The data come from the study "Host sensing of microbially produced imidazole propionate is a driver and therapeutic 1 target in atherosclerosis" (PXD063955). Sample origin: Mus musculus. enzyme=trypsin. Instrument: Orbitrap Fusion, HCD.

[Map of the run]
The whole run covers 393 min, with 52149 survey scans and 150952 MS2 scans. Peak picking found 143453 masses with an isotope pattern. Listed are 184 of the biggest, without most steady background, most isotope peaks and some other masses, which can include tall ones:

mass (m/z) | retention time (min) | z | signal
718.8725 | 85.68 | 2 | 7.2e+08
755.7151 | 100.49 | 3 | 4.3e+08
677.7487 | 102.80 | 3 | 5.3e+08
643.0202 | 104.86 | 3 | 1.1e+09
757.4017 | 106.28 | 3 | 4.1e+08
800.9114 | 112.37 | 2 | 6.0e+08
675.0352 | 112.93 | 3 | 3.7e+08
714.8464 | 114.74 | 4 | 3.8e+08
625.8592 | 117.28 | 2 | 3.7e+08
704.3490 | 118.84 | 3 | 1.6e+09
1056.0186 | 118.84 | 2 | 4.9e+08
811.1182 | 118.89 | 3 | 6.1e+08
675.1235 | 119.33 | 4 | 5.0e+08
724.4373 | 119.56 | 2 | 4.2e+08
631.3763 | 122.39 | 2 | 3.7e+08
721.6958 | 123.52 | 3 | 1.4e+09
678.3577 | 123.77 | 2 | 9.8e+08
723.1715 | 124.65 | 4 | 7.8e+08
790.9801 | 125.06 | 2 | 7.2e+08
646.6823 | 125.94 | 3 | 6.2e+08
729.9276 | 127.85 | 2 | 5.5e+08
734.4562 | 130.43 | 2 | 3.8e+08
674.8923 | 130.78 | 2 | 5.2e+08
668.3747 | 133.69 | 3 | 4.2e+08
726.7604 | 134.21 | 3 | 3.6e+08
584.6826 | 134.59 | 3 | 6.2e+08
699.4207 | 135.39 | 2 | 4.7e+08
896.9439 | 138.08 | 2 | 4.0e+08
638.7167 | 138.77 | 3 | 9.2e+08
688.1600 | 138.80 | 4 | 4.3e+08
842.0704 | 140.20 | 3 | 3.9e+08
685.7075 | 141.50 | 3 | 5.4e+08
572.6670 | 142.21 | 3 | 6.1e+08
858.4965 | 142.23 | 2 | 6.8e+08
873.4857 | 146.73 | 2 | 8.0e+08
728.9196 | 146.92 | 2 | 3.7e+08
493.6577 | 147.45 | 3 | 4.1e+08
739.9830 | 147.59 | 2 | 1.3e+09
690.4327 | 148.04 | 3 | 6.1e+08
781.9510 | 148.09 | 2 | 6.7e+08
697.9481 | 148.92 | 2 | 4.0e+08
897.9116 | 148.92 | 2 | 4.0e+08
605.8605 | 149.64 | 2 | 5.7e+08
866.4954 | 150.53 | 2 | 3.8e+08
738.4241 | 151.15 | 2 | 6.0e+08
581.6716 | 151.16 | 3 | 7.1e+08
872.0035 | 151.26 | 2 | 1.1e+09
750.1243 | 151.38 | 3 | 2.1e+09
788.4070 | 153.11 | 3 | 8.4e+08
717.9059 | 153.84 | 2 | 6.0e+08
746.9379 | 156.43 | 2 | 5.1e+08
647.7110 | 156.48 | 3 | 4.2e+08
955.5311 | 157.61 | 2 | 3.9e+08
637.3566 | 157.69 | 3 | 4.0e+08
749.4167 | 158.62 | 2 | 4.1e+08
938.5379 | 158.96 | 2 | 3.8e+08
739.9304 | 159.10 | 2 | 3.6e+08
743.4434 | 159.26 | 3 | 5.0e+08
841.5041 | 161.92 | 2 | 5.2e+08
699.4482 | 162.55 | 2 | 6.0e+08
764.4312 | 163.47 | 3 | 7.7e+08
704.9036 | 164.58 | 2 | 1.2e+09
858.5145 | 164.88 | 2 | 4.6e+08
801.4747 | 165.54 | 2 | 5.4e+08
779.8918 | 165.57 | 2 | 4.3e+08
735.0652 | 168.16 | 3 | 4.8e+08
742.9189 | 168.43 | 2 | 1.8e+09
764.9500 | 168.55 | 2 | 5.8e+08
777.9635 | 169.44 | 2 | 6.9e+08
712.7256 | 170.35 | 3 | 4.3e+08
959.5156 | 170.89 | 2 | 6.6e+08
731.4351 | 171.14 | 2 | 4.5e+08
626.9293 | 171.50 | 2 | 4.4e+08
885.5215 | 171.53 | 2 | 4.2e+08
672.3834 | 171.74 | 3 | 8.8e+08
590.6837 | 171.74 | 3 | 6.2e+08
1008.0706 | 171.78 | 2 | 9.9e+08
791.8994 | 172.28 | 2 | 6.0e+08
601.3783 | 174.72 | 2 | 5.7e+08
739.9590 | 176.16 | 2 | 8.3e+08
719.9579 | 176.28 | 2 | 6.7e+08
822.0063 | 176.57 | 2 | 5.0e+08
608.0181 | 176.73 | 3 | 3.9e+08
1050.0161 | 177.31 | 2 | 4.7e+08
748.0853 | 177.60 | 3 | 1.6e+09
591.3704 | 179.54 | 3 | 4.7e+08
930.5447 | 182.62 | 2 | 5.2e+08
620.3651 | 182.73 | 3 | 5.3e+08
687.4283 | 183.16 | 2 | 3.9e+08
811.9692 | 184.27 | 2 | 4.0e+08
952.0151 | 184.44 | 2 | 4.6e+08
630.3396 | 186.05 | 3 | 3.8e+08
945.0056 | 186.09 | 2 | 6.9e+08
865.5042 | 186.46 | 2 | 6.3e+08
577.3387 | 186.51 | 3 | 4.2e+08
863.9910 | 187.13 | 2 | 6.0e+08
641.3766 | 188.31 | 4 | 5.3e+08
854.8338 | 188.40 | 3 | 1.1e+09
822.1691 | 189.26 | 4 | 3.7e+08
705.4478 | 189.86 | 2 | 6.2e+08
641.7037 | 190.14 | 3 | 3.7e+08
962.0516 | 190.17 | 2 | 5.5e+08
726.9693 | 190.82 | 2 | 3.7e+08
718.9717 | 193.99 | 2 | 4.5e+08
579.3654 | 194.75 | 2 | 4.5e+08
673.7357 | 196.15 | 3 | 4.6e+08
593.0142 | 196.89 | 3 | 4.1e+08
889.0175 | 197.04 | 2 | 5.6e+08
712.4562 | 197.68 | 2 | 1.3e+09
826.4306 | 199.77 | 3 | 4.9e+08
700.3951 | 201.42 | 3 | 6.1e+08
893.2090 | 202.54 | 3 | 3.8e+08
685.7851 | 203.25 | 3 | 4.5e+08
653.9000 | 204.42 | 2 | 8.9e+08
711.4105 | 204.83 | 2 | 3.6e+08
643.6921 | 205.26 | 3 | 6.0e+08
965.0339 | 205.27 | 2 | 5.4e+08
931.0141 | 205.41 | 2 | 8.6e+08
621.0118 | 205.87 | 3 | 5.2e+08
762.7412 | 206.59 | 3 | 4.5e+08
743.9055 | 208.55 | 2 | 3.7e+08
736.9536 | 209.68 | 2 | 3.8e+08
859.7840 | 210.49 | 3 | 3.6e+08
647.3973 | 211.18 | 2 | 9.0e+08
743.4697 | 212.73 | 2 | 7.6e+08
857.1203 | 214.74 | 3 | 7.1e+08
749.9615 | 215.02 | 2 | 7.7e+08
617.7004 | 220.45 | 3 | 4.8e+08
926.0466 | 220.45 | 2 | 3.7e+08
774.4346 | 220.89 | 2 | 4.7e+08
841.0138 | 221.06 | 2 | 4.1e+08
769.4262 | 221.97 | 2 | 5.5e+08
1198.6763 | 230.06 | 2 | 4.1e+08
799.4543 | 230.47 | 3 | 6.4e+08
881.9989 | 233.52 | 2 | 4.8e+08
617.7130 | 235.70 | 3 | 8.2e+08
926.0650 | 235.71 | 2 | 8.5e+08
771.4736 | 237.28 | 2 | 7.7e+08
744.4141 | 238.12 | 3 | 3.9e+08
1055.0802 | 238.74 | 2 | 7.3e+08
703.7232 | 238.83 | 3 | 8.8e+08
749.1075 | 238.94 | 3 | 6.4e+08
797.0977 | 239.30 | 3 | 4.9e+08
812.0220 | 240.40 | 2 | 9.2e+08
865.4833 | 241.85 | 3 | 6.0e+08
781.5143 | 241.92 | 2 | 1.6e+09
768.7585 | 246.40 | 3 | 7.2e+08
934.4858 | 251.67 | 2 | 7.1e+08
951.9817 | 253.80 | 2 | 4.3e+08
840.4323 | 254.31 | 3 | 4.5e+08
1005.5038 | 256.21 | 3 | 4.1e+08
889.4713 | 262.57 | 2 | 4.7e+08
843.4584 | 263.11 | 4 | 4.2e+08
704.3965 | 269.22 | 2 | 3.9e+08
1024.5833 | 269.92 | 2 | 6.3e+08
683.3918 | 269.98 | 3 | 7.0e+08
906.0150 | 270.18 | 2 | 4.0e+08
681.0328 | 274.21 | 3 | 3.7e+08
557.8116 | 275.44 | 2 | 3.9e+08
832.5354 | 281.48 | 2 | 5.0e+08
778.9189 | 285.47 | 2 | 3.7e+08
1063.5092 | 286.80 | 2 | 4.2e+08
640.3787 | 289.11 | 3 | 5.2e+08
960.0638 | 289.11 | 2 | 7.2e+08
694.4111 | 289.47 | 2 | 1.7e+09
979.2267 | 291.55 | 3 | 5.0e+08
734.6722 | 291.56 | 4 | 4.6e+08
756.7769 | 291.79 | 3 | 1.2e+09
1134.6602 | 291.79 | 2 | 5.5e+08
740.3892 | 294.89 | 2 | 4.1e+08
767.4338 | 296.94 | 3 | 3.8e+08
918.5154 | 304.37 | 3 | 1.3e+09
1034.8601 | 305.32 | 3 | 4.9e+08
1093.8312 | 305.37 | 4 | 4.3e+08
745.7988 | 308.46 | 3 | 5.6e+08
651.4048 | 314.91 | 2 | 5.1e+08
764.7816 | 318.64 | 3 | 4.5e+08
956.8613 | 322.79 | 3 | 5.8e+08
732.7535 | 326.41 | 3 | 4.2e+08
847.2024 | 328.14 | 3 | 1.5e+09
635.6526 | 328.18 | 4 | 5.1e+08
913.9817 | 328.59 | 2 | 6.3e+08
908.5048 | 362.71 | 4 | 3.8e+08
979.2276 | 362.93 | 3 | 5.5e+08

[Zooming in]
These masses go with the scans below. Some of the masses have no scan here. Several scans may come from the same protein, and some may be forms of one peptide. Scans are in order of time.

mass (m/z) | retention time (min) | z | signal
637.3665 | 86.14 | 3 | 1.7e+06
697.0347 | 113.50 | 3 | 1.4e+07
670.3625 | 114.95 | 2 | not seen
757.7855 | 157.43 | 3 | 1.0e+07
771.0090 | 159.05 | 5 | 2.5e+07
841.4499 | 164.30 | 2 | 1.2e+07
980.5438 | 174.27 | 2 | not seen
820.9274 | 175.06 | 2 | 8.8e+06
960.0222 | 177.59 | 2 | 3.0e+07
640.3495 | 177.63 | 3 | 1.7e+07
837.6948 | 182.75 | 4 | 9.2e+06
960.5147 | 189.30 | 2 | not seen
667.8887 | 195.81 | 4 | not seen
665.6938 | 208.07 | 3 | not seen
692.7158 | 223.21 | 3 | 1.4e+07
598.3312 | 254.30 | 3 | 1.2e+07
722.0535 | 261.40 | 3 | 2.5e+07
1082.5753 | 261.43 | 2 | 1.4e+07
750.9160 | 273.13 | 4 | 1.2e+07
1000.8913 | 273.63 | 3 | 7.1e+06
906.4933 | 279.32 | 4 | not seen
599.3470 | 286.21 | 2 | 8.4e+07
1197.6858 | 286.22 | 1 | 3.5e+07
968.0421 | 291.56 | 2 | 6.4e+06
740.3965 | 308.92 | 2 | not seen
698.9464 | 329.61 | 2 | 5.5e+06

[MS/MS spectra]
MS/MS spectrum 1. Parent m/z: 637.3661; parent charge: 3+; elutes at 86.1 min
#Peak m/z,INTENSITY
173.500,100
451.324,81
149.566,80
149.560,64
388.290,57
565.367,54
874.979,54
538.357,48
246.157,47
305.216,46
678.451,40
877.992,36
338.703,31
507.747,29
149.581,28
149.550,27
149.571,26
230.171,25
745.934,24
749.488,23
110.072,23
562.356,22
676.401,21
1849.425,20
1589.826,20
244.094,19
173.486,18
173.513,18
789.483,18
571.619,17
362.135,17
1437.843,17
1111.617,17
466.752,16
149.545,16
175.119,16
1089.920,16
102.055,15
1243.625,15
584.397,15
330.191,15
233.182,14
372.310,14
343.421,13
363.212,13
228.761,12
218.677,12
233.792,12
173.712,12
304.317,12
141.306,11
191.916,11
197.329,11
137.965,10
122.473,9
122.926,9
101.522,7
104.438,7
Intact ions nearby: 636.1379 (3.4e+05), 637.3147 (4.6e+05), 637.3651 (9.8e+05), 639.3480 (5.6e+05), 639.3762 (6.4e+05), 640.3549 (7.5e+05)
Peaks accounted for:
m/z 102.055: imm. E
m/z 244.094: b2
m/z 305.216: whole tag
m/z 330.191: b3-NH3(2+)
m/z 338.703: b3(2+)
m/z 451.324: y1
m/z 565.367: y2
m/z 676.401: b3
m/z 678.451: y3
m/z 749.488: y4
m/z 789.483: b4
Hits: {"NEK[TMTpro]LEGDAALNK[TMTpro]": "99%"}
From: Protein SGT1 homolog (Sugt1, Q9CX34)

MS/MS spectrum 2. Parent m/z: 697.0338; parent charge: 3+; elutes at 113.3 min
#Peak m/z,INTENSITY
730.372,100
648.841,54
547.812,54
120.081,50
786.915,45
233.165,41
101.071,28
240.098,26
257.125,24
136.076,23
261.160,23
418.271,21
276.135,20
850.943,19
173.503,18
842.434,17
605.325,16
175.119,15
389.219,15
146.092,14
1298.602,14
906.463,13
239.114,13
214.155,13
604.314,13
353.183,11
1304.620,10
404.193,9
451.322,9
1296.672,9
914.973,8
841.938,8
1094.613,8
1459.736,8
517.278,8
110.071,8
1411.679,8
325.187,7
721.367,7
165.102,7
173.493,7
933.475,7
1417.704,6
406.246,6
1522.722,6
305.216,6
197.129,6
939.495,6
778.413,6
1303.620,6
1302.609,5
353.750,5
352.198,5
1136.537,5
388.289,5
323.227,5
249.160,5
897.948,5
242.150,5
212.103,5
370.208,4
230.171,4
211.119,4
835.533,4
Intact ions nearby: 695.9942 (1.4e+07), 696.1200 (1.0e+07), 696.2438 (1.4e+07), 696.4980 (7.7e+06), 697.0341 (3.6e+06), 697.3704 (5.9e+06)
Peaks accounted for:
m/z 101.071: imm. Q
m/z 120.081: imm. F
m/z 136.076: imm. Y
m/z 175.119: y1
m/z 214.155: int(QI-CO)
m/z 233.165: a2
m/z 242.150: int(QI)
m/z 257.125: int(QQ)
m/z 261.160: b2
m/z 276.135: int(FQ)
m/z 305.216: whole tag
m/z 353.750: y3(2+)
m/z 370.208: int(QQI)
m/z 389.219: b3
m/z 404.193: int(FQQ)
m/z 418.271: y4(2+)
m/z 517.278: b4
m/z 547.812: y7(2+)
m/z 605.325: y8(2+)
m/z 648.841: y9(2+)
m/z 721.367: y10-H2O(2+)
m/z 730.372: y10(2+)
m/z 786.915: y11(2+)
m/z 835.533: y4
m/z 841.938: y12-H2O(2+)
m/z 842.434: y12-NH3(2+)
m/z 850.943: y12(2+)
m/z 906.463: y13-NH3(2+)
m/z 914.973: y13(2+)
m/z 1094.613: y7
m/z 1296.672: y9
m/z 1459.736: y10
Hits: {"LFQQIYSDGSDEVK[TMTpro]R": "99%"}
From: Protein SGT1 homolog (Sugt1, Q9CX34)

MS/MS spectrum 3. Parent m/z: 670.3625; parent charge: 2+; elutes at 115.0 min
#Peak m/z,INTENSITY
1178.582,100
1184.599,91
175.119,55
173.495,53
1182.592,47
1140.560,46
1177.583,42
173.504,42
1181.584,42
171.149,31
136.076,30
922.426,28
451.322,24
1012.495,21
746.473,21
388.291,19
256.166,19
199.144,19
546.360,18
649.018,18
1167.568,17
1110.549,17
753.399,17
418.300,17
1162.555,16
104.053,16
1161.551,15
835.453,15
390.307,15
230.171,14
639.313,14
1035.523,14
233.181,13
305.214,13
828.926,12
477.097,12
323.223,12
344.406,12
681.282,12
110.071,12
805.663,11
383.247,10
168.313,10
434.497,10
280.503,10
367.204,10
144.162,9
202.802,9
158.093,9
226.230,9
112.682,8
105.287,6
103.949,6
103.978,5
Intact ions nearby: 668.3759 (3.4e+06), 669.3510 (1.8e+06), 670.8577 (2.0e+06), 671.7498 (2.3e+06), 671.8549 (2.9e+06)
Peaks accounted for:
m/z 104.053: imm. M
m/z 158.093: y1-NH3
m/z 175.119: y1
m/z 305.214: whole tag
m/z 390.307: a1
m/z 418.300: b1
m/z 546.360: b2
m/z 681.282: y5
m/z 746.473: b4
m/z 922.426: y7
Hits: {"[TMTpro]-LQISMC[Carbamidomethyl]QR": "70%", "none of these": "30%"}
From: Peptidyl-prolyl cis-trans isomerase FKBP5 (Fkbp5, Q64378), if the peptide is right

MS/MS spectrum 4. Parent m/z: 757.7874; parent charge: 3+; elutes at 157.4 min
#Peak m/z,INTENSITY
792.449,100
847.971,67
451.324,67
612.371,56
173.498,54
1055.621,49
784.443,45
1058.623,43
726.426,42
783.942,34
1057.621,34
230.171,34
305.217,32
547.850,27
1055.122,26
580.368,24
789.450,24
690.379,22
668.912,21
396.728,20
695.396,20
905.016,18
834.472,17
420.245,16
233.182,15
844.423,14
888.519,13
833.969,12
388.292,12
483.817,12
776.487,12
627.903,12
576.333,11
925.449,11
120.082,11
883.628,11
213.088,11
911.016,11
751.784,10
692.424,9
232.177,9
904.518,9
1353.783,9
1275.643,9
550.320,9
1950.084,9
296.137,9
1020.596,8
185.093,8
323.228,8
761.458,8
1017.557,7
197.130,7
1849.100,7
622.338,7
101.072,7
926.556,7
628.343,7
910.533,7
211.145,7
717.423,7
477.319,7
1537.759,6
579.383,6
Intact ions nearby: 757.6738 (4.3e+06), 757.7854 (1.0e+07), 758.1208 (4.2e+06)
Peaks accounted for:
m/z 305.217: whole tag
m/z 420.245: b1
m/z 451.324: y1
m/z 576.333: b3
m/z 627.903: y5(2+)
m/z 690.379: b4
m/z 692.424: y6(2+)
m/z 751.784: p-H2O(3+)
m/z 789.450: b5
m/z 883.628: y2
m/z 888.519: b6
m/z 911.016: b11(2+)
m/z 926.556: y11(2+)
m/z 1017.557: b7
m/z 1275.643: b9
Hits: {"[TMTpro]-DGVNVVEEEIK[TMTpro]K[TMTpro]": "99%"}
From: BMP-2-inducible protein kinase (Bmp2k, Q91Z96)
Likely interfering peptide: [TMTpro]-STETSDFENIESPLNER (3+, m/z 758.04): b3 622.338, y5 628.343, y7 844.423, b6 925.449

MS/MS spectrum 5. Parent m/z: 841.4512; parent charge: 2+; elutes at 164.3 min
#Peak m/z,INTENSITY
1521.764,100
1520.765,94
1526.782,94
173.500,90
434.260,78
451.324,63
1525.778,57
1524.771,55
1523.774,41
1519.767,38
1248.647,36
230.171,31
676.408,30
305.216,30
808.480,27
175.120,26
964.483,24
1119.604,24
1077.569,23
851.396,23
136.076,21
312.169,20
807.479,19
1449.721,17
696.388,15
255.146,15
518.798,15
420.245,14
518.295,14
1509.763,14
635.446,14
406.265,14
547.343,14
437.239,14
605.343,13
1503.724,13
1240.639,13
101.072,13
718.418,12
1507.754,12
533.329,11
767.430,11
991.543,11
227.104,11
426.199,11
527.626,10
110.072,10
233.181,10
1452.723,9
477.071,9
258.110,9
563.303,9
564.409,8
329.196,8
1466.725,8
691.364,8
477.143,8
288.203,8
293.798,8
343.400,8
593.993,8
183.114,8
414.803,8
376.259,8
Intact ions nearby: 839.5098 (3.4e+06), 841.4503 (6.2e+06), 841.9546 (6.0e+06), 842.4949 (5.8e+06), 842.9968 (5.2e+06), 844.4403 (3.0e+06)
Peaks accounted for:
m/z 101.072: imm. Q
m/z 136.076: imm. Y
m/z 175.120: y1
m/z 255.146: y2-NH3
m/z 305.216: whole tag
m/z 312.169: y3-NH3
m/z 329.196: y3
m/z 406.265: a1
m/z 434.260: b1
m/z 563.303: b2
m/z 605.343: y5
m/z 691.364: b3
m/z 718.418: y6
m/z 851.396: b4
m/z 964.483: b5
m/z 991.543: y8
m/z 1077.569: b6
m/z 1119.604: y9
m/z 1240.639: b7
m/z 1248.647: y10
Hits: {"[TMTpro]-EEQC[Carbamidomethyl]ILYLGPR": "99%"}
From: Peptidyl-prolyl cis-trans isomerase FKBP5 (Fkbp5, Q64378)

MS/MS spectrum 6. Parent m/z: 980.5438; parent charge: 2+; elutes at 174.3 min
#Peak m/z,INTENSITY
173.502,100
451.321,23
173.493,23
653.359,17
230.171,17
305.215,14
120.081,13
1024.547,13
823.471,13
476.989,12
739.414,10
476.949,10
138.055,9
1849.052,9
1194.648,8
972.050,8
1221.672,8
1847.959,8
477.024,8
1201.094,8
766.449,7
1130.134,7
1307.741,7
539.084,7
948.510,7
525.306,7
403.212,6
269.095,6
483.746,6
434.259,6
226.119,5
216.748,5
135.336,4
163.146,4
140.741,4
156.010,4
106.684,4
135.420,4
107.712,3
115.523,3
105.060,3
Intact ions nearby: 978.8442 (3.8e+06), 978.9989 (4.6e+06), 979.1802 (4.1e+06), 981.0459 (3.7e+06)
Peaks accounted for:
m/z 305.215: whole tag
m/z 451.321: y1
m/z 525.306: b2
m/z 653.359: b3
m/z 739.414: y3
m/z 766.449: b4
m/z 823.471: b5
m/z 972.050: p-NH3(2+)
m/z 1024.547: y6
m/z 1194.648: y8
m/z 1221.672: b9
m/z 1307.741: y9
Hits: {"[TMTpro]-YGQLGLGIDC[Carbamidomethyl]QK[TMTpro]": "99%"}
From: Probable E3 ubiquitin-protein ligase HERC4 (Herc4, Q6PAV2)

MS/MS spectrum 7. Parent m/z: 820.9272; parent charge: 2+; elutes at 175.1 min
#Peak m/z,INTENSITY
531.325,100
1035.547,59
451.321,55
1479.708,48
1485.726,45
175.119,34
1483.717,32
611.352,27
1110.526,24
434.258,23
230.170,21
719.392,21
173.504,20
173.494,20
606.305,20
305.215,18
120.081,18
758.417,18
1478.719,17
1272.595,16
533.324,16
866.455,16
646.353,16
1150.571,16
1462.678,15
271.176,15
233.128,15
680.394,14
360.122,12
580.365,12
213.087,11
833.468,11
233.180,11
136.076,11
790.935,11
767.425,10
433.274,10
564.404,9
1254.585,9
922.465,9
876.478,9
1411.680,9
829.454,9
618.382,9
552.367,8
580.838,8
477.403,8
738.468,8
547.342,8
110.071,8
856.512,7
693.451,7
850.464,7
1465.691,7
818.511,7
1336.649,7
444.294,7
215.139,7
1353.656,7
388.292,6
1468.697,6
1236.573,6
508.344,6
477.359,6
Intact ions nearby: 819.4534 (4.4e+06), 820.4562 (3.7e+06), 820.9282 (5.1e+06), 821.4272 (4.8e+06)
Peaks accounted for:
m/z 120.081: imm. F
m/z 175.119: y1
m/z 271.176: y2-NH3
m/z 305.215: whole tag
m/z 444.294: y4
m/z 531.325: y5
m/z 606.305: b3
m/z 646.353: y6
m/z 719.392: b4
m/z 866.455: b5
m/z 922.465: y8
m/z 1035.547: y9
m/z 1110.526: b7
m/z 1150.571: y10
m/z 1236.573: b9-H2O
m/z 1254.585: b9
m/z 1353.656: b10
Hits: {"[TMTpro]-GEDLFEDSGVIR": "99%"}
From: Peptidyl-prolyl cis-trans isomerase FKBP5 (Fkbp5, Q64378)

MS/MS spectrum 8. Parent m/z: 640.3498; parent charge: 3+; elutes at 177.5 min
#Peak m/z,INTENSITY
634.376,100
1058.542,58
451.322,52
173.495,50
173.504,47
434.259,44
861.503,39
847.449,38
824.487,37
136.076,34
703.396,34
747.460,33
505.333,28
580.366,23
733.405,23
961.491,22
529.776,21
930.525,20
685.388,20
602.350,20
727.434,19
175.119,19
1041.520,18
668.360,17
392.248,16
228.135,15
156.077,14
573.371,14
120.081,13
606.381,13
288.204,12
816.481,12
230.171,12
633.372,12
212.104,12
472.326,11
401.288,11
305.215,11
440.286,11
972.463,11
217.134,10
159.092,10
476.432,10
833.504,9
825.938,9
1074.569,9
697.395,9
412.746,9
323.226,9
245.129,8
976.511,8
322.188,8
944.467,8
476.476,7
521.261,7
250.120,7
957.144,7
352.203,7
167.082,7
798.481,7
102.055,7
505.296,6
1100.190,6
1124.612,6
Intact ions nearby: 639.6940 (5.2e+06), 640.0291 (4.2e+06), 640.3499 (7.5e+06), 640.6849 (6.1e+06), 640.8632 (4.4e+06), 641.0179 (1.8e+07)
Peaks accounted for:
m/z 102.055: imm. E
m/z 175.119: y1
m/z 212.104: int(NP)
m/z 228.135: int(LN)
m/z 288.204: y2
m/z 305.215: whole tag
m/z 392.248: b1
m/z 401.288: y3
m/z 472.326: y4
m/z 505.333: b2
m/z 521.261: y9-NH3(2+)
m/z 529.776: y9(2+)
m/z 573.371: y5
m/z 606.381: a3
m/z 634.376: b3
m/z 733.405: y6
m/z 747.460: b4
m/z 833.504: a5
m/z 847.449: y7
m/z 861.503: b5
m/z 944.467: y8-NH3
m/z 961.491: y8
m/z 1041.520: y9-NH3
m/z 1058.542: y9
Hits: {"[TMTpro]-SLELNPNNC[Carbamidomethyl]TALLR": "99%"}
From: Protein SGT1 homolog (Sugt1, Q9CX34)
Likely interfering peptide: [TMTpro]-EPATINYPFEK[TMTpro] (3+, m/z 639.69): y1 451.322, y2 580.366, b3 602.350, b4 703.396, y3 727.434, b5 816.481, y4 824.487, b6 930.525

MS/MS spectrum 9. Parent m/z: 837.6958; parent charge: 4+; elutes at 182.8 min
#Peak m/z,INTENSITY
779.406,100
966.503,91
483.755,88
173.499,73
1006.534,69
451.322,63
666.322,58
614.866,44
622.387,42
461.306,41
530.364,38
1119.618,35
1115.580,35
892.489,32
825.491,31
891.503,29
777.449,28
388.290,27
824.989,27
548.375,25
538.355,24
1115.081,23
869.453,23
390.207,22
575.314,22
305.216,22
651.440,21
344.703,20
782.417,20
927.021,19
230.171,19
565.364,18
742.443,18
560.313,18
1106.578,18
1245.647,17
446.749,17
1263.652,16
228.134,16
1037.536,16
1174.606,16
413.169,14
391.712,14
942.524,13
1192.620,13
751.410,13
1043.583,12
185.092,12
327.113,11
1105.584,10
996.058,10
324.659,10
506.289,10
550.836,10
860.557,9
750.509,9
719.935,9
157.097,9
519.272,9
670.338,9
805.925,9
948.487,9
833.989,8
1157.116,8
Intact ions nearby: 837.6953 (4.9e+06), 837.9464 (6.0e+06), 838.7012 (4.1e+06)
Peaks accounted for:
m/z 157.097: int(PS-CO)
m/z 185.092: int(PS)
m/z 228.134: int(LN)
m/z 305.216: whole tag
m/z 391.712: y4(2+)
m/z 413.169: int(PDEA)
m/z 451.322: y1
m/z 483.755: y6(2+)
m/z 506.289: b3
m/z 519.272: y7(2+)
m/z 530.364: int(PK[TMTpro])
m/z 565.364: y2
m/z 622.387: y3
m/z 666.322: b4
m/z 742.443: int(PK[TMTpro]PD)
m/z 751.410: a5
m/z 779.406: b5
m/z 782.417: y4
m/z 824.989: b10(2+)
m/z 825.491: b10(2+)+i
m/z 869.453: y5
m/z 892.489: b6
m/z 942.524: int(PK[TMTpro]PDEA)
m/z 948.487: y6-H2O
m/z 966.503: y6
m/z 1006.534: b7
m/z 1037.536: y7
m/z 1115.081: y15(2+)
m/z 1115.580: y15(2+)+i
m/z 1119.618: b8
Hits: {"[TMTpro]-GGSC[Carbamidomethyl]LLNIPK[TMTpro]PDEAYSAPSC[Carbamidomethyl]GNK[TMTpro]": "99%"}
From: Disintegrin and metalloproteinase domain-containing protein 9 (Adam9, Q61072)

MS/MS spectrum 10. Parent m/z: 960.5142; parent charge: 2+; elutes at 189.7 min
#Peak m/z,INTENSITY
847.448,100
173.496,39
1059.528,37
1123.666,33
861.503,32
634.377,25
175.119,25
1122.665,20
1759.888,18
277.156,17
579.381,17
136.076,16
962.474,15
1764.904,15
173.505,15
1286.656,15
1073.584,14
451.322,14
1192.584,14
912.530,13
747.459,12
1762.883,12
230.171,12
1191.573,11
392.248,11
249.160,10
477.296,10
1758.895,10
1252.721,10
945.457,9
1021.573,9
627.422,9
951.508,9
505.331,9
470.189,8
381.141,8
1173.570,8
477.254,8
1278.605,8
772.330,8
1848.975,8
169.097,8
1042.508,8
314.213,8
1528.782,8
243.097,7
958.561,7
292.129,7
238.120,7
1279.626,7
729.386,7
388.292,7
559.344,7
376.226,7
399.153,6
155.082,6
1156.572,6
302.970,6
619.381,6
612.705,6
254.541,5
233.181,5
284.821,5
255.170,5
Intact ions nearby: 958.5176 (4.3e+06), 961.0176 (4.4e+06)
Relative to scan 8, the neutral mass is about 0.99 Da heavier. Shared peaks include scan 8's b1, b2, b3, b4, b5, y1 and y7. Shifted by that mass: scan 8's y8 to 962.474, y9 to 1059.528.
Peaks accounted for:
m/z 175.119: y1
m/z 392.248: b1
m/z 505.331: b2
m/z 634.377: b3
m/z 747.459: b4
m/z 847.448: y7
m/z 861.503: b5
m/z 951.508: p-H2O(2+)
m/z 958.561: b6
m/z 962.474: y8
m/z 1042.508: y9-NH3
m/z 1059.528: y9
m/z 1073.584: b7
m/z 1173.570: y10
m/z 1286.656: y11
m/z 1528.782: y13
Hits: {"[TMTpro]-SLELNPN[Deamidated]NC[Carbamidomethyl]TALLR": "99%"}
From: Protein SGT1 homolog (Sugt1, Q9CX34)

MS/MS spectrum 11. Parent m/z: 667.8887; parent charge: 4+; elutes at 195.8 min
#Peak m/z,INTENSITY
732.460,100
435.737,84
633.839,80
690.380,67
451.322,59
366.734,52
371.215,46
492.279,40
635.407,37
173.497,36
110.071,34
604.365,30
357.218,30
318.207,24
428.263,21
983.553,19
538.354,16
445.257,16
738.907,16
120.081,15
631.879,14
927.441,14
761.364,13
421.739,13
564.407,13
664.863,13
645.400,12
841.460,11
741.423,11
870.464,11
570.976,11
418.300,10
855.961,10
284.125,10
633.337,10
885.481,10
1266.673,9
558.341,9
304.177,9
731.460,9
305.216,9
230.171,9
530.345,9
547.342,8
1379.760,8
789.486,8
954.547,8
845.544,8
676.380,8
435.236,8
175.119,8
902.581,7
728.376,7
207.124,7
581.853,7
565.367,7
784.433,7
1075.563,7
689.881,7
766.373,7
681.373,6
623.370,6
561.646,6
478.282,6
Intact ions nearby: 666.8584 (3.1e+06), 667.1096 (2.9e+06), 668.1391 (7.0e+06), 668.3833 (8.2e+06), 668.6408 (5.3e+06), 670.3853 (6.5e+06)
Peaks accounted for:
m/z 110.071: imm. H
m/z 284.125: int(PAD)
m/z 305.216: whole tag
m/z 318.207: y3(2+)
m/z 366.734: y4(2+)
m/z 371.215: b4(2+)
m/z 418.300: b1
m/z 435.737: b5(2+)
m/z 445.257: int(LPPH)
m/z 451.322: y1
m/z 492.279: b6(2+)
m/z 538.354: y2
m/z 547.342: b2
m/z 558.341: int(PPHLI)
m/z 570.976: b13(3+)
m/z 604.365: b3
m/z 633.839: b9(2+)
m/z 635.407: y3
m/z 645.400: y9(2+)
m/z 681.373: b10-H2O(2+)
m/z 690.380: b10(2+)
m/z 732.460: y4
m/z 738.907: b11(2+)
m/z 741.423: b4
m/z 845.544: y5
m/z 855.961: b13(2+)
m/z 870.464: b5
m/z 983.553: b6
m/z 1266.673: b9
m/z 1379.760: b10
Hits: {"[TMTpro]-LEGHELPADLPPHLIPPSK[TMTpro]": "99%"}
From: EH domain-containing protein 1 (Ehd1, Q9WVK4)

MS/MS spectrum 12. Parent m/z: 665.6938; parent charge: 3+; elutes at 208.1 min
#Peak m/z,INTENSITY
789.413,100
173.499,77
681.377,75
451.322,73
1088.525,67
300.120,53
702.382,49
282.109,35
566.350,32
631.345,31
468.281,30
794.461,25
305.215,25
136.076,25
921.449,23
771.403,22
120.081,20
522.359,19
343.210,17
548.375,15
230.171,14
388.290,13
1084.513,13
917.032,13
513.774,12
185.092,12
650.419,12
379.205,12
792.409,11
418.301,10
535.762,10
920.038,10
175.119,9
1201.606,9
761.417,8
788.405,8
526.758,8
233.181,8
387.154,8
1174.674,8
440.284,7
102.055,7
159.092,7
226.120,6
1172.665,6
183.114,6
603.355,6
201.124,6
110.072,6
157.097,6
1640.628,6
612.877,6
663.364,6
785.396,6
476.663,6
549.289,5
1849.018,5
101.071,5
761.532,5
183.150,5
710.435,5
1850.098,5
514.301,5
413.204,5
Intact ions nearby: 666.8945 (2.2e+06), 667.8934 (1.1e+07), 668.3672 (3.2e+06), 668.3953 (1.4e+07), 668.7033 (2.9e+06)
Peaks accounted for:
m/z 136.076: imm. Y
m/z 157.097: int(SP-CO)
m/z 185.092: int(SP)
m/z 282.109: int(PSD-H2O)
m/z 300.120: int(PSD)
m/z 305.215: whole tag
m/z 387.154: int(SPSD)
m/z 413.204: int(PSDL)
m/z 440.284: a1
m/z 451.322: y1
m/z 468.281: b1
m/z 566.350: y2
m/z 603.355: a2
m/z 631.345: b2
m/z 663.364: y3-H2O
m/z 681.377: y3
m/z 702.382: b3
m/z 761.417: a4
m/z 771.403: b4-H2O
m/z 789.413: b4
m/z 794.461: y4
m/z 1088.525: b7
m/z 1201.606: b8
Hits: {"[TMTpro]-YYASPSDLLDDK[TMTpro]": "99%"}
From: Mediator of RNA polymerase II transcription subunit 1 (Med1, Q925J9)

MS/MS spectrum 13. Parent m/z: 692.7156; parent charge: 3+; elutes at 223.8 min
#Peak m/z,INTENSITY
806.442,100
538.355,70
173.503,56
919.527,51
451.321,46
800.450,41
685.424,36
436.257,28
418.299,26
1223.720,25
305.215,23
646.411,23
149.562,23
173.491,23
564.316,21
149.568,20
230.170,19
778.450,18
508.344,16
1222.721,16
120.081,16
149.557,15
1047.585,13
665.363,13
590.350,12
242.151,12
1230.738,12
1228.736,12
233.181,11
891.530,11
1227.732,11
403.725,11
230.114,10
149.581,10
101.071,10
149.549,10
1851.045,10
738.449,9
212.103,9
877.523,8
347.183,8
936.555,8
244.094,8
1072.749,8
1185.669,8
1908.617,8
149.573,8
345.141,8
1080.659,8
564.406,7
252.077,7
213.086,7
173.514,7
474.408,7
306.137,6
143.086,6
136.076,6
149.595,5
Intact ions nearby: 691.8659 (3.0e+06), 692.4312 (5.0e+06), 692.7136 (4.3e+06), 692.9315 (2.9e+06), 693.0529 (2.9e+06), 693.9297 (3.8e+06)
Peaks accounted for:
m/z 101.071: imm. Q
m/z 120.081: imm. F
m/z 212.103: int(QT-H2O)
m/z 230.114: int(QT)
m/z 242.151: int(LQ)
m/z 244.094: int(QD)
m/z 305.215: whole tag
m/z 345.141: int(TQD)
m/z 436.257: b1
m/z 451.321: y1
m/z 538.355: y2
m/z 564.316: b2
m/z 665.363: a3
m/z 685.424: y3
m/z 778.450: a4
m/z 800.450: y4
m/z 806.442: b4
m/z 891.530: a5
m/z 919.527: b5
m/z 1047.585: b6
Hits: {"[TMTpro]-MQELLQTQDFSK[TMTpro]": "99%"}
From: EH domain-containing protein 1 (Ehd1, Q9WVK4)

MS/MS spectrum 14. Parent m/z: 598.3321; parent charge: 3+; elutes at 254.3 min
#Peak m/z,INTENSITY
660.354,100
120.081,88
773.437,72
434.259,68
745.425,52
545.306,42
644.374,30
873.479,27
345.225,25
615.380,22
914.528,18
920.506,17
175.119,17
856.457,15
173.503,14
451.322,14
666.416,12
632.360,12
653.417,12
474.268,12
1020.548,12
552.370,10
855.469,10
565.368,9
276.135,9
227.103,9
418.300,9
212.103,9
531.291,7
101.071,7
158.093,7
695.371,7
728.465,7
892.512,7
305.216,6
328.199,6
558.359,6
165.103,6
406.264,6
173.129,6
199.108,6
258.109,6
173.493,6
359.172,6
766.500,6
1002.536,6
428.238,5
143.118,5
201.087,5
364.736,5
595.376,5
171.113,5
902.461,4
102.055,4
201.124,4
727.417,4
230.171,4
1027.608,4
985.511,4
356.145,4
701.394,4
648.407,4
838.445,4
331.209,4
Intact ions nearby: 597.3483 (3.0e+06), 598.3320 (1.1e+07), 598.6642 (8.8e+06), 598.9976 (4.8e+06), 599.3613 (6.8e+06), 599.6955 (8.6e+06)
Peaks accounted for:
m/z 101.071: imm. Q
m/z 102.055: imm. E
m/z 120.081: imm. F
m/z 143.118: int(VA-CO)
m/z 158.093: y1-NH3
m/z 171.113: int(VA)
m/z 173.129: int(TV-CO)
m/z 175.119: y1
m/z 199.108: int(PE-CO)
m/z 201.087: int(AE)
m/z 201.124: int(TV)
m/z 227.103: int(PE)
m/z 258.109: int(AEG)
m/z 276.135: int(FQ)
m/z 305.216: whole tag
m/z 328.199: y3-NH3
m/z 345.225: y3
m/z 406.264: a1
m/z 428.238: y8-H2O(2+)
m/z 434.259: b1
m/z 474.268: y4
m/z 545.306: y5
m/z 632.360: a3
m/z 644.374: y6
m/z 660.354: b3
m/z 727.417: y7-H2O
m/z 745.425: y7
m/z 773.437: b4
m/z 855.469: y8-H2O
m/z 856.457: y8-NH3
m/z 873.479: y8
m/z 892.512: a5
m/z 920.506: b5
m/z 1002.536: y9-H2O
m/z 1020.548: y9
Hits: {"[TMTpro]-EPELFQTVAEGLR": "99%"}
From: EH domain-containing protein 1 (Ehd1, Q9WVK4)
Likely interfering peptide: [TMTpro]-GPVGLEGLLTTK[TMTpro] (3+, m/z 598.37): y1 451.322, y2 552.370, b3 558.359, b4 615.380, y3 653.417, b5 728.465, y4 766.500, b7 914.528, b8 1027.608

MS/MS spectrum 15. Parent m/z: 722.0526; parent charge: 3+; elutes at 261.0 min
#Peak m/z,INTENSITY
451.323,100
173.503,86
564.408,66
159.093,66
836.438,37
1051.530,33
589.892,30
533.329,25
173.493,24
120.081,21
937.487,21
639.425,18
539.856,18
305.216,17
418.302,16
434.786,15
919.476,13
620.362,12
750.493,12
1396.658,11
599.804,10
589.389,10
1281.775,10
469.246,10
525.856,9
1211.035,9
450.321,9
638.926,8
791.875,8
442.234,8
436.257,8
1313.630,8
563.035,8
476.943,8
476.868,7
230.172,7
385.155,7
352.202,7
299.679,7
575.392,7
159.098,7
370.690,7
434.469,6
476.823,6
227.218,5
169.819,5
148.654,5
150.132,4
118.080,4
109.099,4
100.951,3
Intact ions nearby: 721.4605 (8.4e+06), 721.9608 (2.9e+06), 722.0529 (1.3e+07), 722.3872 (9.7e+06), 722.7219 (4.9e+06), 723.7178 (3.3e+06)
Peaks accounted for:
m/z 120.081: imm. F
m/z 159.093: imm. W
m/z 305.216: whole tag
m/z 418.302: b1
m/z 451.323: y1
m/z 533.329: b2
m/z 564.408: y2
m/z 620.362: b3
m/z 750.493: y3
m/z 836.438: b5
m/z 919.476: b6-H2O
m/z 937.487: b6
m/z 1051.530: b7
m/z 1313.630: b9
m/z 1396.658: b10-H2O
Hits: {"[TMTpro]-LDSTDTNFDTWIK[TMTpro]": "99%"}
From: Protein SGT1 homolog (Sugt1, Q9CX34)

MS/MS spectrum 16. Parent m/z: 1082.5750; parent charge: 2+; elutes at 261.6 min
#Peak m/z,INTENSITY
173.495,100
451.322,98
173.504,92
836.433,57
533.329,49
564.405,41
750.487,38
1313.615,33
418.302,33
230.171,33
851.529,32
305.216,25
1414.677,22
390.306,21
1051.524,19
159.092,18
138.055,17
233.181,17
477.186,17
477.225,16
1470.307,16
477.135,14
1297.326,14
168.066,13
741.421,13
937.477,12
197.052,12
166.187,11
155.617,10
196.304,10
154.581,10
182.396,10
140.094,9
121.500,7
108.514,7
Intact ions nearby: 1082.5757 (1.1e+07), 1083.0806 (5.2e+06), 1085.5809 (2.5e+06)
The same neutral mass as scan 15, in a different charge state. Recurring here: that scan's b2, b5, b6, b7, b9, y1, y2 and y3.
Peaks accounted for:
m/z 159.092: imm. W
m/z 305.216: whole tag
m/z 390.306: a1
m/z 418.302: b1
m/z 451.322: y1
m/z 533.329: b2
m/z 564.405: y2
m/z 750.487: y3
m/z 836.433: b5
m/z 851.529: y4
m/z 937.477: b6
m/z 1051.524: b7
m/z 1313.615: b9
m/z 1414.677: b10
Hits: {"[TMTpro]-LDSTDTNFDTWIK[TMTpro]": "99%"}
From: Protein SGT1 homolog (Sugt1, Q9CX34)

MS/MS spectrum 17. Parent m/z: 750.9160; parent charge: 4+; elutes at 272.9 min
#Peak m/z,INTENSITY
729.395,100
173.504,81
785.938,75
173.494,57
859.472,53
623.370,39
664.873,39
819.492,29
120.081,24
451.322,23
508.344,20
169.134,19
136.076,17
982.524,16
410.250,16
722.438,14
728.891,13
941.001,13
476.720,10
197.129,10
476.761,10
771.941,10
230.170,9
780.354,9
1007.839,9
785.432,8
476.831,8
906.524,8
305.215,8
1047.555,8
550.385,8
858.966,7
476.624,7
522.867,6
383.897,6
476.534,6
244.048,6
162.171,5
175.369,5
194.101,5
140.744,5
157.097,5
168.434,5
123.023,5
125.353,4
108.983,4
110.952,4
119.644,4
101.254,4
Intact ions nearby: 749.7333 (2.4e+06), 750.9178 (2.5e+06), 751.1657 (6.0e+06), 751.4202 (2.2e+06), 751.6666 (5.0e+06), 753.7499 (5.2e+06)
Peaks accounted for:
m/z 120.081: imm. F
m/z 136.076: imm. Y
m/z 169.134: int(PV-CO)
m/z 197.129: int(PV)
m/z 305.215: whole tag
m/z 410.250: y5(2+)
m/z 451.322: y1
m/z 508.344: y2
m/z 623.370: y3
m/z 664.873: b6(2+)
m/z 722.438: y4
m/z 729.395: b7(2+)
m/z 785.938: b8(2+)
m/z 819.492: y5
m/z 859.472: b9(2+)
m/z 906.524: y6
m/z 941.001: b10(2+)
m/z 982.524: b11-H2O(2+)
Hits: {"[TMTpro]-DK[TMTpro]PTYDEIFYTLSPVN[Deamidated]GK[TMTpro]": "99%"}
From: EH domain-containing protein 1 (Ehd1, Q9WVK4)

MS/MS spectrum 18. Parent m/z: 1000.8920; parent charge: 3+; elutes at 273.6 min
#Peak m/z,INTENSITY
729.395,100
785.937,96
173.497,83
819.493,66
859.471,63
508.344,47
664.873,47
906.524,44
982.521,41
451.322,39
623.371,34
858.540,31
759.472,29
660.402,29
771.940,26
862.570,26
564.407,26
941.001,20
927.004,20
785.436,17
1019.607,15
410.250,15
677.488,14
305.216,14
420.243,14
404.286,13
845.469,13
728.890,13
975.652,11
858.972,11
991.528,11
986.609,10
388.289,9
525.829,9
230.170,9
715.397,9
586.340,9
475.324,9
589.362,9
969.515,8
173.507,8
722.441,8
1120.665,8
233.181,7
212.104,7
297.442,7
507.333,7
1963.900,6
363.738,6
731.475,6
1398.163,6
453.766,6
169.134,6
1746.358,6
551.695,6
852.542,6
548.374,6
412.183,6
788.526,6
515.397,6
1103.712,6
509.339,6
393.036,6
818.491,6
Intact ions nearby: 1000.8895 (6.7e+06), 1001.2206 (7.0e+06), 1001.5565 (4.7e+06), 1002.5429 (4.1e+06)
Same neutral mass as scan 17, at another charge. Recurring here: that scan's b10(2+), y1, y2, y3, y4, y5, y5(2+) and y6.
Peaks accounted for:
m/z 305.216: whole tag
m/z 410.250: y5(2+)
m/z 420.243: b1
m/z 451.322: y1
m/z 453.766: y6(2+)
m/z 508.344: y2
m/z 525.829: b4(2+)
m/z 623.371: y3
m/z 664.873: b6(2+)
m/z 722.441: y4
m/z 729.395: b7(2+)
m/z 785.937: b8(2+)
m/z 819.493: y5
m/z 852.542: b2
m/z 859.471: b9(2+)
m/z 906.524: y6
m/z 941.001: b10(2+)
m/z 982.521: b11-H2O(2+)
m/z 991.528: b11(2+)
m/z 1019.607: y7
m/z 1120.665: y8
Hits: {"[TMTpro]-DK[TMTpro]PTYDEIFYTLSPVN[Deamidated]GK[TMTpro]": "90%"}
From: EH domain-containing protein 1 (Ehd1, Q9WVK4)

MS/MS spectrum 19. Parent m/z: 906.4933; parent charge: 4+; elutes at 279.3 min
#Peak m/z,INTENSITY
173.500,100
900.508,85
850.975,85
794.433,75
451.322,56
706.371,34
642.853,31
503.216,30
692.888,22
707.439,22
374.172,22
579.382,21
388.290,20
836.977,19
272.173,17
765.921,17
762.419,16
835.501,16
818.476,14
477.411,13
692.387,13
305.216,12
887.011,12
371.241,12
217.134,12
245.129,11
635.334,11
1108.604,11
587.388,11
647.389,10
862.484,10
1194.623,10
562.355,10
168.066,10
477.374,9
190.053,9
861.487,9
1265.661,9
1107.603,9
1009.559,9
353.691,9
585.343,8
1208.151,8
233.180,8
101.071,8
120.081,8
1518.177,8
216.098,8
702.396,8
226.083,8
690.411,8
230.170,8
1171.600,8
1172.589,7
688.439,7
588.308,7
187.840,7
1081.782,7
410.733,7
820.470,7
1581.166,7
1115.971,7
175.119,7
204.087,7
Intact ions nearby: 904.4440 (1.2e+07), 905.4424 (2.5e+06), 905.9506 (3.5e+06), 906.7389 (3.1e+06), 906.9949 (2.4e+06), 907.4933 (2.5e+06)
Peaks accounted for:
m/z 101.071: imm. Q
m/z 120.081: imm. F
m/z 216.098: int(SQ)
m/z 217.134: int(PF-CO)
m/z 245.129: int(PF)
m/z 305.216: whole tag
m/z 374.172: int(PFE)
m/z 451.322: y1
m/z 503.216: int(PFEE)
m/z 562.355: y2-NH3
m/z 579.382: y2
m/z 585.343: b5(2+)
m/z 642.853: b6(2+)
m/z 690.411: y3-NH3
m/z 692.387: b7(2+)
m/z 692.888: b7(2+)+i
m/z 707.439: y3
m/z 765.921: b8(2+)
m/z 794.433: b9(2+)
m/z 818.476: y4-NH3
m/z 835.501: y4
m/z 850.975: b10(2+)
m/z 900.508: b11(2+)
m/z 1009.559: y15-H2O(2+)
m/z 1107.603: y7
m/z 1108.604: y7+i
m/z 1208.151: b16(2+)
Hits: {"[TMTpro]-SESK[TMTpro]EDVFGLVPFEEITGSQQQQK[TMTpro]": "99%"}
From: BMP-2-inducible protein kinase (Bmp2k, Q91Z96)

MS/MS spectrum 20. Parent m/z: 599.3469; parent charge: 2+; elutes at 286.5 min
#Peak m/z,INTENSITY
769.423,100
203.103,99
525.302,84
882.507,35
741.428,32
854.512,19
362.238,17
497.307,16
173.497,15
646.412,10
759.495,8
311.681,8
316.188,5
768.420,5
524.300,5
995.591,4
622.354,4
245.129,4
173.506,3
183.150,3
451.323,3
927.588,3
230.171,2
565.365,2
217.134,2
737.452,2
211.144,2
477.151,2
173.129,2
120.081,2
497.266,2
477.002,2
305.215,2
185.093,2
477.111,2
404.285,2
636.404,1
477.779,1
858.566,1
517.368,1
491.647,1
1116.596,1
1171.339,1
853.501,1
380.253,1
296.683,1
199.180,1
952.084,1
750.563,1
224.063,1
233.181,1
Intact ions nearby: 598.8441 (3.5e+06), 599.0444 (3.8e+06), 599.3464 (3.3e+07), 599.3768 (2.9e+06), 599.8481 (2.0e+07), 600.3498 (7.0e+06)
Peaks accounted for:
m/z 120.081: imm. F
m/z 185.093: y2-H2O
m/z 203.103: y2
m/z 305.215: whole tag
m/z 316.188: y3
m/z 404.285: b1
m/z 741.428: a4
m/z 769.423: b4
m/z 854.512: a5
m/z 882.507: b5
m/z 995.591: b6
Hits: {"[TMTpro]-VFMSLLSP": "90%"}
From: Glucosylceramide transporter ABCA12 (Abca12, E9Q876)

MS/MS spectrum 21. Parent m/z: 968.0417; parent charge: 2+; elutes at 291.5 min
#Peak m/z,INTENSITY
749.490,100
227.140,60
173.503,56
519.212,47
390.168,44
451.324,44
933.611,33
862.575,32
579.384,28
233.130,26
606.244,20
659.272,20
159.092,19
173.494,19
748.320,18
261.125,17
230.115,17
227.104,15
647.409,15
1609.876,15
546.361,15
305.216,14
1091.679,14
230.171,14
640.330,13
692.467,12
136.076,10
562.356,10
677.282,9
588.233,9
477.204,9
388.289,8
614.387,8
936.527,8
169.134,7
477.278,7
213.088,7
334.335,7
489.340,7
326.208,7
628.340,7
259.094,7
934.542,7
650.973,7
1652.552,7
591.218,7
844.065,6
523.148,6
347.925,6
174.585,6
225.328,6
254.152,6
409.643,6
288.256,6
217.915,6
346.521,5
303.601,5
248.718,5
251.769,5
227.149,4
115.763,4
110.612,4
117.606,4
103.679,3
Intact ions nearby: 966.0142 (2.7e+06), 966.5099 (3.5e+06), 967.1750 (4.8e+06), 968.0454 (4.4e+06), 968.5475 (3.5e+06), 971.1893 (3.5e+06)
Peaks accounted for:
m/z 136.076: imm. Y
m/z 227.140: b2
m/z 230.115: int(SAA)
m/z 305.216: whole tag
m/z 326.208: b3
m/z 390.168: int(PYE)
m/z 451.324: y1
m/z 519.212: int(PYEE)
m/z 562.356: y2-NH3
m/z 579.384: y2
m/z 606.244: int(PYEES)
m/z 677.282: int(PYEESA)
m/z 692.467: y3
m/z 749.490: y4
m/z 862.575: y5
m/z 933.611: y6
m/z 1091.679: y8
m/z 1609.876: y12
Hits: {"[Acetyl]-ALVPYEESAAIGLQK[TMTpro]": "99%"}
From: Protein N-lysine methyltransferase METTL21A (Mettl21A, Q9CQL0)

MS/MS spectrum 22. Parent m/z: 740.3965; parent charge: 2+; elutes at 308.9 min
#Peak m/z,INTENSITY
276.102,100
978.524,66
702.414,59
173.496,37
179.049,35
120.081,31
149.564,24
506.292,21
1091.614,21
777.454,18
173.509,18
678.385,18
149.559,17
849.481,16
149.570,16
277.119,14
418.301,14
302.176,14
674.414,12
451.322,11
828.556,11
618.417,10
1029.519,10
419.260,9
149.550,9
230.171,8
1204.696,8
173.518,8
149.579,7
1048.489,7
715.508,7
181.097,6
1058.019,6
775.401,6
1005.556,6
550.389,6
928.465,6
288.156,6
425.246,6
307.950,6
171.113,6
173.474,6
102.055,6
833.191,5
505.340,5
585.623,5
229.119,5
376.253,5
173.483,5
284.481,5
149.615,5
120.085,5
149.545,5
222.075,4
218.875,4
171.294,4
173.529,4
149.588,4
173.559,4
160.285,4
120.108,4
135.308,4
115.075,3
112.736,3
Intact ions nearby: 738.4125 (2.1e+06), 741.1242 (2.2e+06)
Peaks accounted for:
m/z 102.055: imm. E
m/z 120.081: imm. F
m/z 179.049: y1
m/z 276.102: y2
m/z 277.119: int(FE)
m/z 419.260: b1
m/z 506.292: b2
m/z 674.414: a4
m/z 702.414: b4
m/z 849.481: b5
m/z 978.524: b6
m/z 1091.614: b7
m/z 1204.696: b8
Hits: {"[TMTpro]-NSPVFELLPC[Carbamidomethyl]": "99%"}
From: Aladin (Aaas, P58742)

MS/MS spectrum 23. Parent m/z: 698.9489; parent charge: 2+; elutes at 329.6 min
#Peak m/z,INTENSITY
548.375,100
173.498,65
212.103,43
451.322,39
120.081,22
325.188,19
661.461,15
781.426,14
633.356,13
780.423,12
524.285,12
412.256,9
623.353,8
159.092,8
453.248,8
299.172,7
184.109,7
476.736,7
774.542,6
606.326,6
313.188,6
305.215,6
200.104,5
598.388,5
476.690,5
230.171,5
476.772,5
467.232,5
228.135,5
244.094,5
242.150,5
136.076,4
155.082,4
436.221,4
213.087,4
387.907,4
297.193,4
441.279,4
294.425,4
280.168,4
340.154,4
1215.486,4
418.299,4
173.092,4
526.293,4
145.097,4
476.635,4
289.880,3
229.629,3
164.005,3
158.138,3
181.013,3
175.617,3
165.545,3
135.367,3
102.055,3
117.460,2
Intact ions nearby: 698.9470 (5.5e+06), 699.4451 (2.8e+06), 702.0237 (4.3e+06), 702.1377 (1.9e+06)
Peaks accounted for:
m/z 120.081: imm. F
m/z 305.215: whole tag
m/z 451.322: y1
m/z 548.375: y2
m/z 606.326: b3-NH3
m/z 623.353: b3
m/z 661.461: y3
m/z 774.542: y4
Hits: {"[TMTpro]-FGNILPK[TMTpro]": "40%", "none of these": "60%"}
From: Glucosylceramide transporter ABCA12 (Abca12, E9Q876), if the peptide is right

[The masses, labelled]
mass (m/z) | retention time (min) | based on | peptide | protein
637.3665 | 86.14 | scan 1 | NEK[TMTpro]LEGDAALNK[TMTpro] | Sugt1
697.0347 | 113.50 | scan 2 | LFQQIYSDGSDEVK[TMTpro]R | Sugt1
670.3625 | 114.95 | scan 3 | [TMTpro]-LQISMC[Carbamidomethyl]QR (uncertain) | Fkbp5, if the peptide is right
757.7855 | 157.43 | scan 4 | [TMTpro]-DGVNVVEEEIK[TMTpro]K[TMTpro] | Bmp2k
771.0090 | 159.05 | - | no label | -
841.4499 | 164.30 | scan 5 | [TMTpro]-EEQC[Carbamidomethyl]ILYLGPR | Fkbp5
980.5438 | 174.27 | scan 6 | [TMTpro]-YGQLGLGIDC[Carbamidomethyl]QK[TMTpro] | Herc4
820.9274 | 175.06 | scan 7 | [TMTpro]-GEDLFEDSGVIR | Fkbp5
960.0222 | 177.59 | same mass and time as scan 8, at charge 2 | [TMTpro]-SLELNPNNC[Carbamidomethyl]TALLR | Sugt1
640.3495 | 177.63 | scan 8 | [TMTpro]-SLELNPNNC[Carbamidomethyl]TALLR | Sugt1
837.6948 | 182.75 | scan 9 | [TMTpro]-GGSC[Carbamidomethyl]LLNIPK[TMTpro]PDEAYSAPSC[Carbamidomethyl]GNK[TMTpro] | Adam9
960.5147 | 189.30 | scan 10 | [TMTpro]-SLELNPN[Deamidated]NC[Carbamidomethyl]TALLR | Sugt1
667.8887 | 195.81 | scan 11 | [TMTpro]-LEGHELPADLPPHLIPPSK[TMTpro] | Ehd1
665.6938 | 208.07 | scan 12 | [TMTpro]-YYASPSDLLDDK[TMTpro] | Med1
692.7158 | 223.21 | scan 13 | [TMTpro]-MQELLQTQDFSK[TMTpro] | Ehd1
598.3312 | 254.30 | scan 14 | [TMTpro]-EPELFQTVAEGLR | Ehd1
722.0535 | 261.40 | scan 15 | [TMTpro]-LDSTDTNFDTWIK[TMTpro] | Sugt1
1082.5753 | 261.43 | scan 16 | [TMTpro]-LDSTDTNFDTWIK[TMTpro] | Sugt1
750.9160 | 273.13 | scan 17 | [TMTpro]-DK[TMTpro]PTYDEIFYTLSPVN[Deamidated]GK[TMTpro] | Ehd1
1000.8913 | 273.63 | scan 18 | [TMTpro]-DK[TMTpro]PTYDEIFYTLSPVN[Deamidated]GK[TMTpro] | Ehd1
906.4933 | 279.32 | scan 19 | [TMTpro]-SESK[TMTpro]EDVFGLVPFEEITGSQQQQK[TMTpro] | Bmp2k
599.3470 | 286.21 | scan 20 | [TMTpro]-VFMSLLSP | Abca12
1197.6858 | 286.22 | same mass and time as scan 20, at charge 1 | [TMTpro]-VFMSLLSP | Abca12
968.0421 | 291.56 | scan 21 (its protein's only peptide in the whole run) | [Acetyl]-ALVPYEESAAIGLQK[TMTpro] | Mettl21A (rests on one peptide)
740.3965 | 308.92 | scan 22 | [TMTpro]-NSPVFELLPC[Carbamidomethyl] | Aaas
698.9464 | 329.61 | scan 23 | [TMTpro]-FGNILPK[TMTpro] (only a guess) | Abca12, if the peptide is right

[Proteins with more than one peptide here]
- Scans 1, 2, 8, 10, 15 and 16: 4 peptides of Protein SGT1 homolog (Sugt1, Q9CX34). These scans cover residues 71-84, 108-120 and 271-297 of its 336 residues.
- Scans 4 and 19: 2 peptides of BMP-2-inducible protein kinase (Bmp2k, Q91Z96). These scans cover residues 209-220 and 927-950 of its 1138 residues.
- Scans 5 and 7: 2 peptides of Peptidyl-prolyl cis-trans isomerase FKBP5 (Fkbp5, Q64378). These scans cover residues 139-150 and 212-222 of its 456 residues. Scan 3 may belong here too.
- Scans 11, 13, 14, 17 and 18: 4 peptides of EH domain-containing protein 1 (Ehd1, Q9WVK4). These scans cover residues 14-26, 359-370, 444-461 and 512-530 of its 534 residues.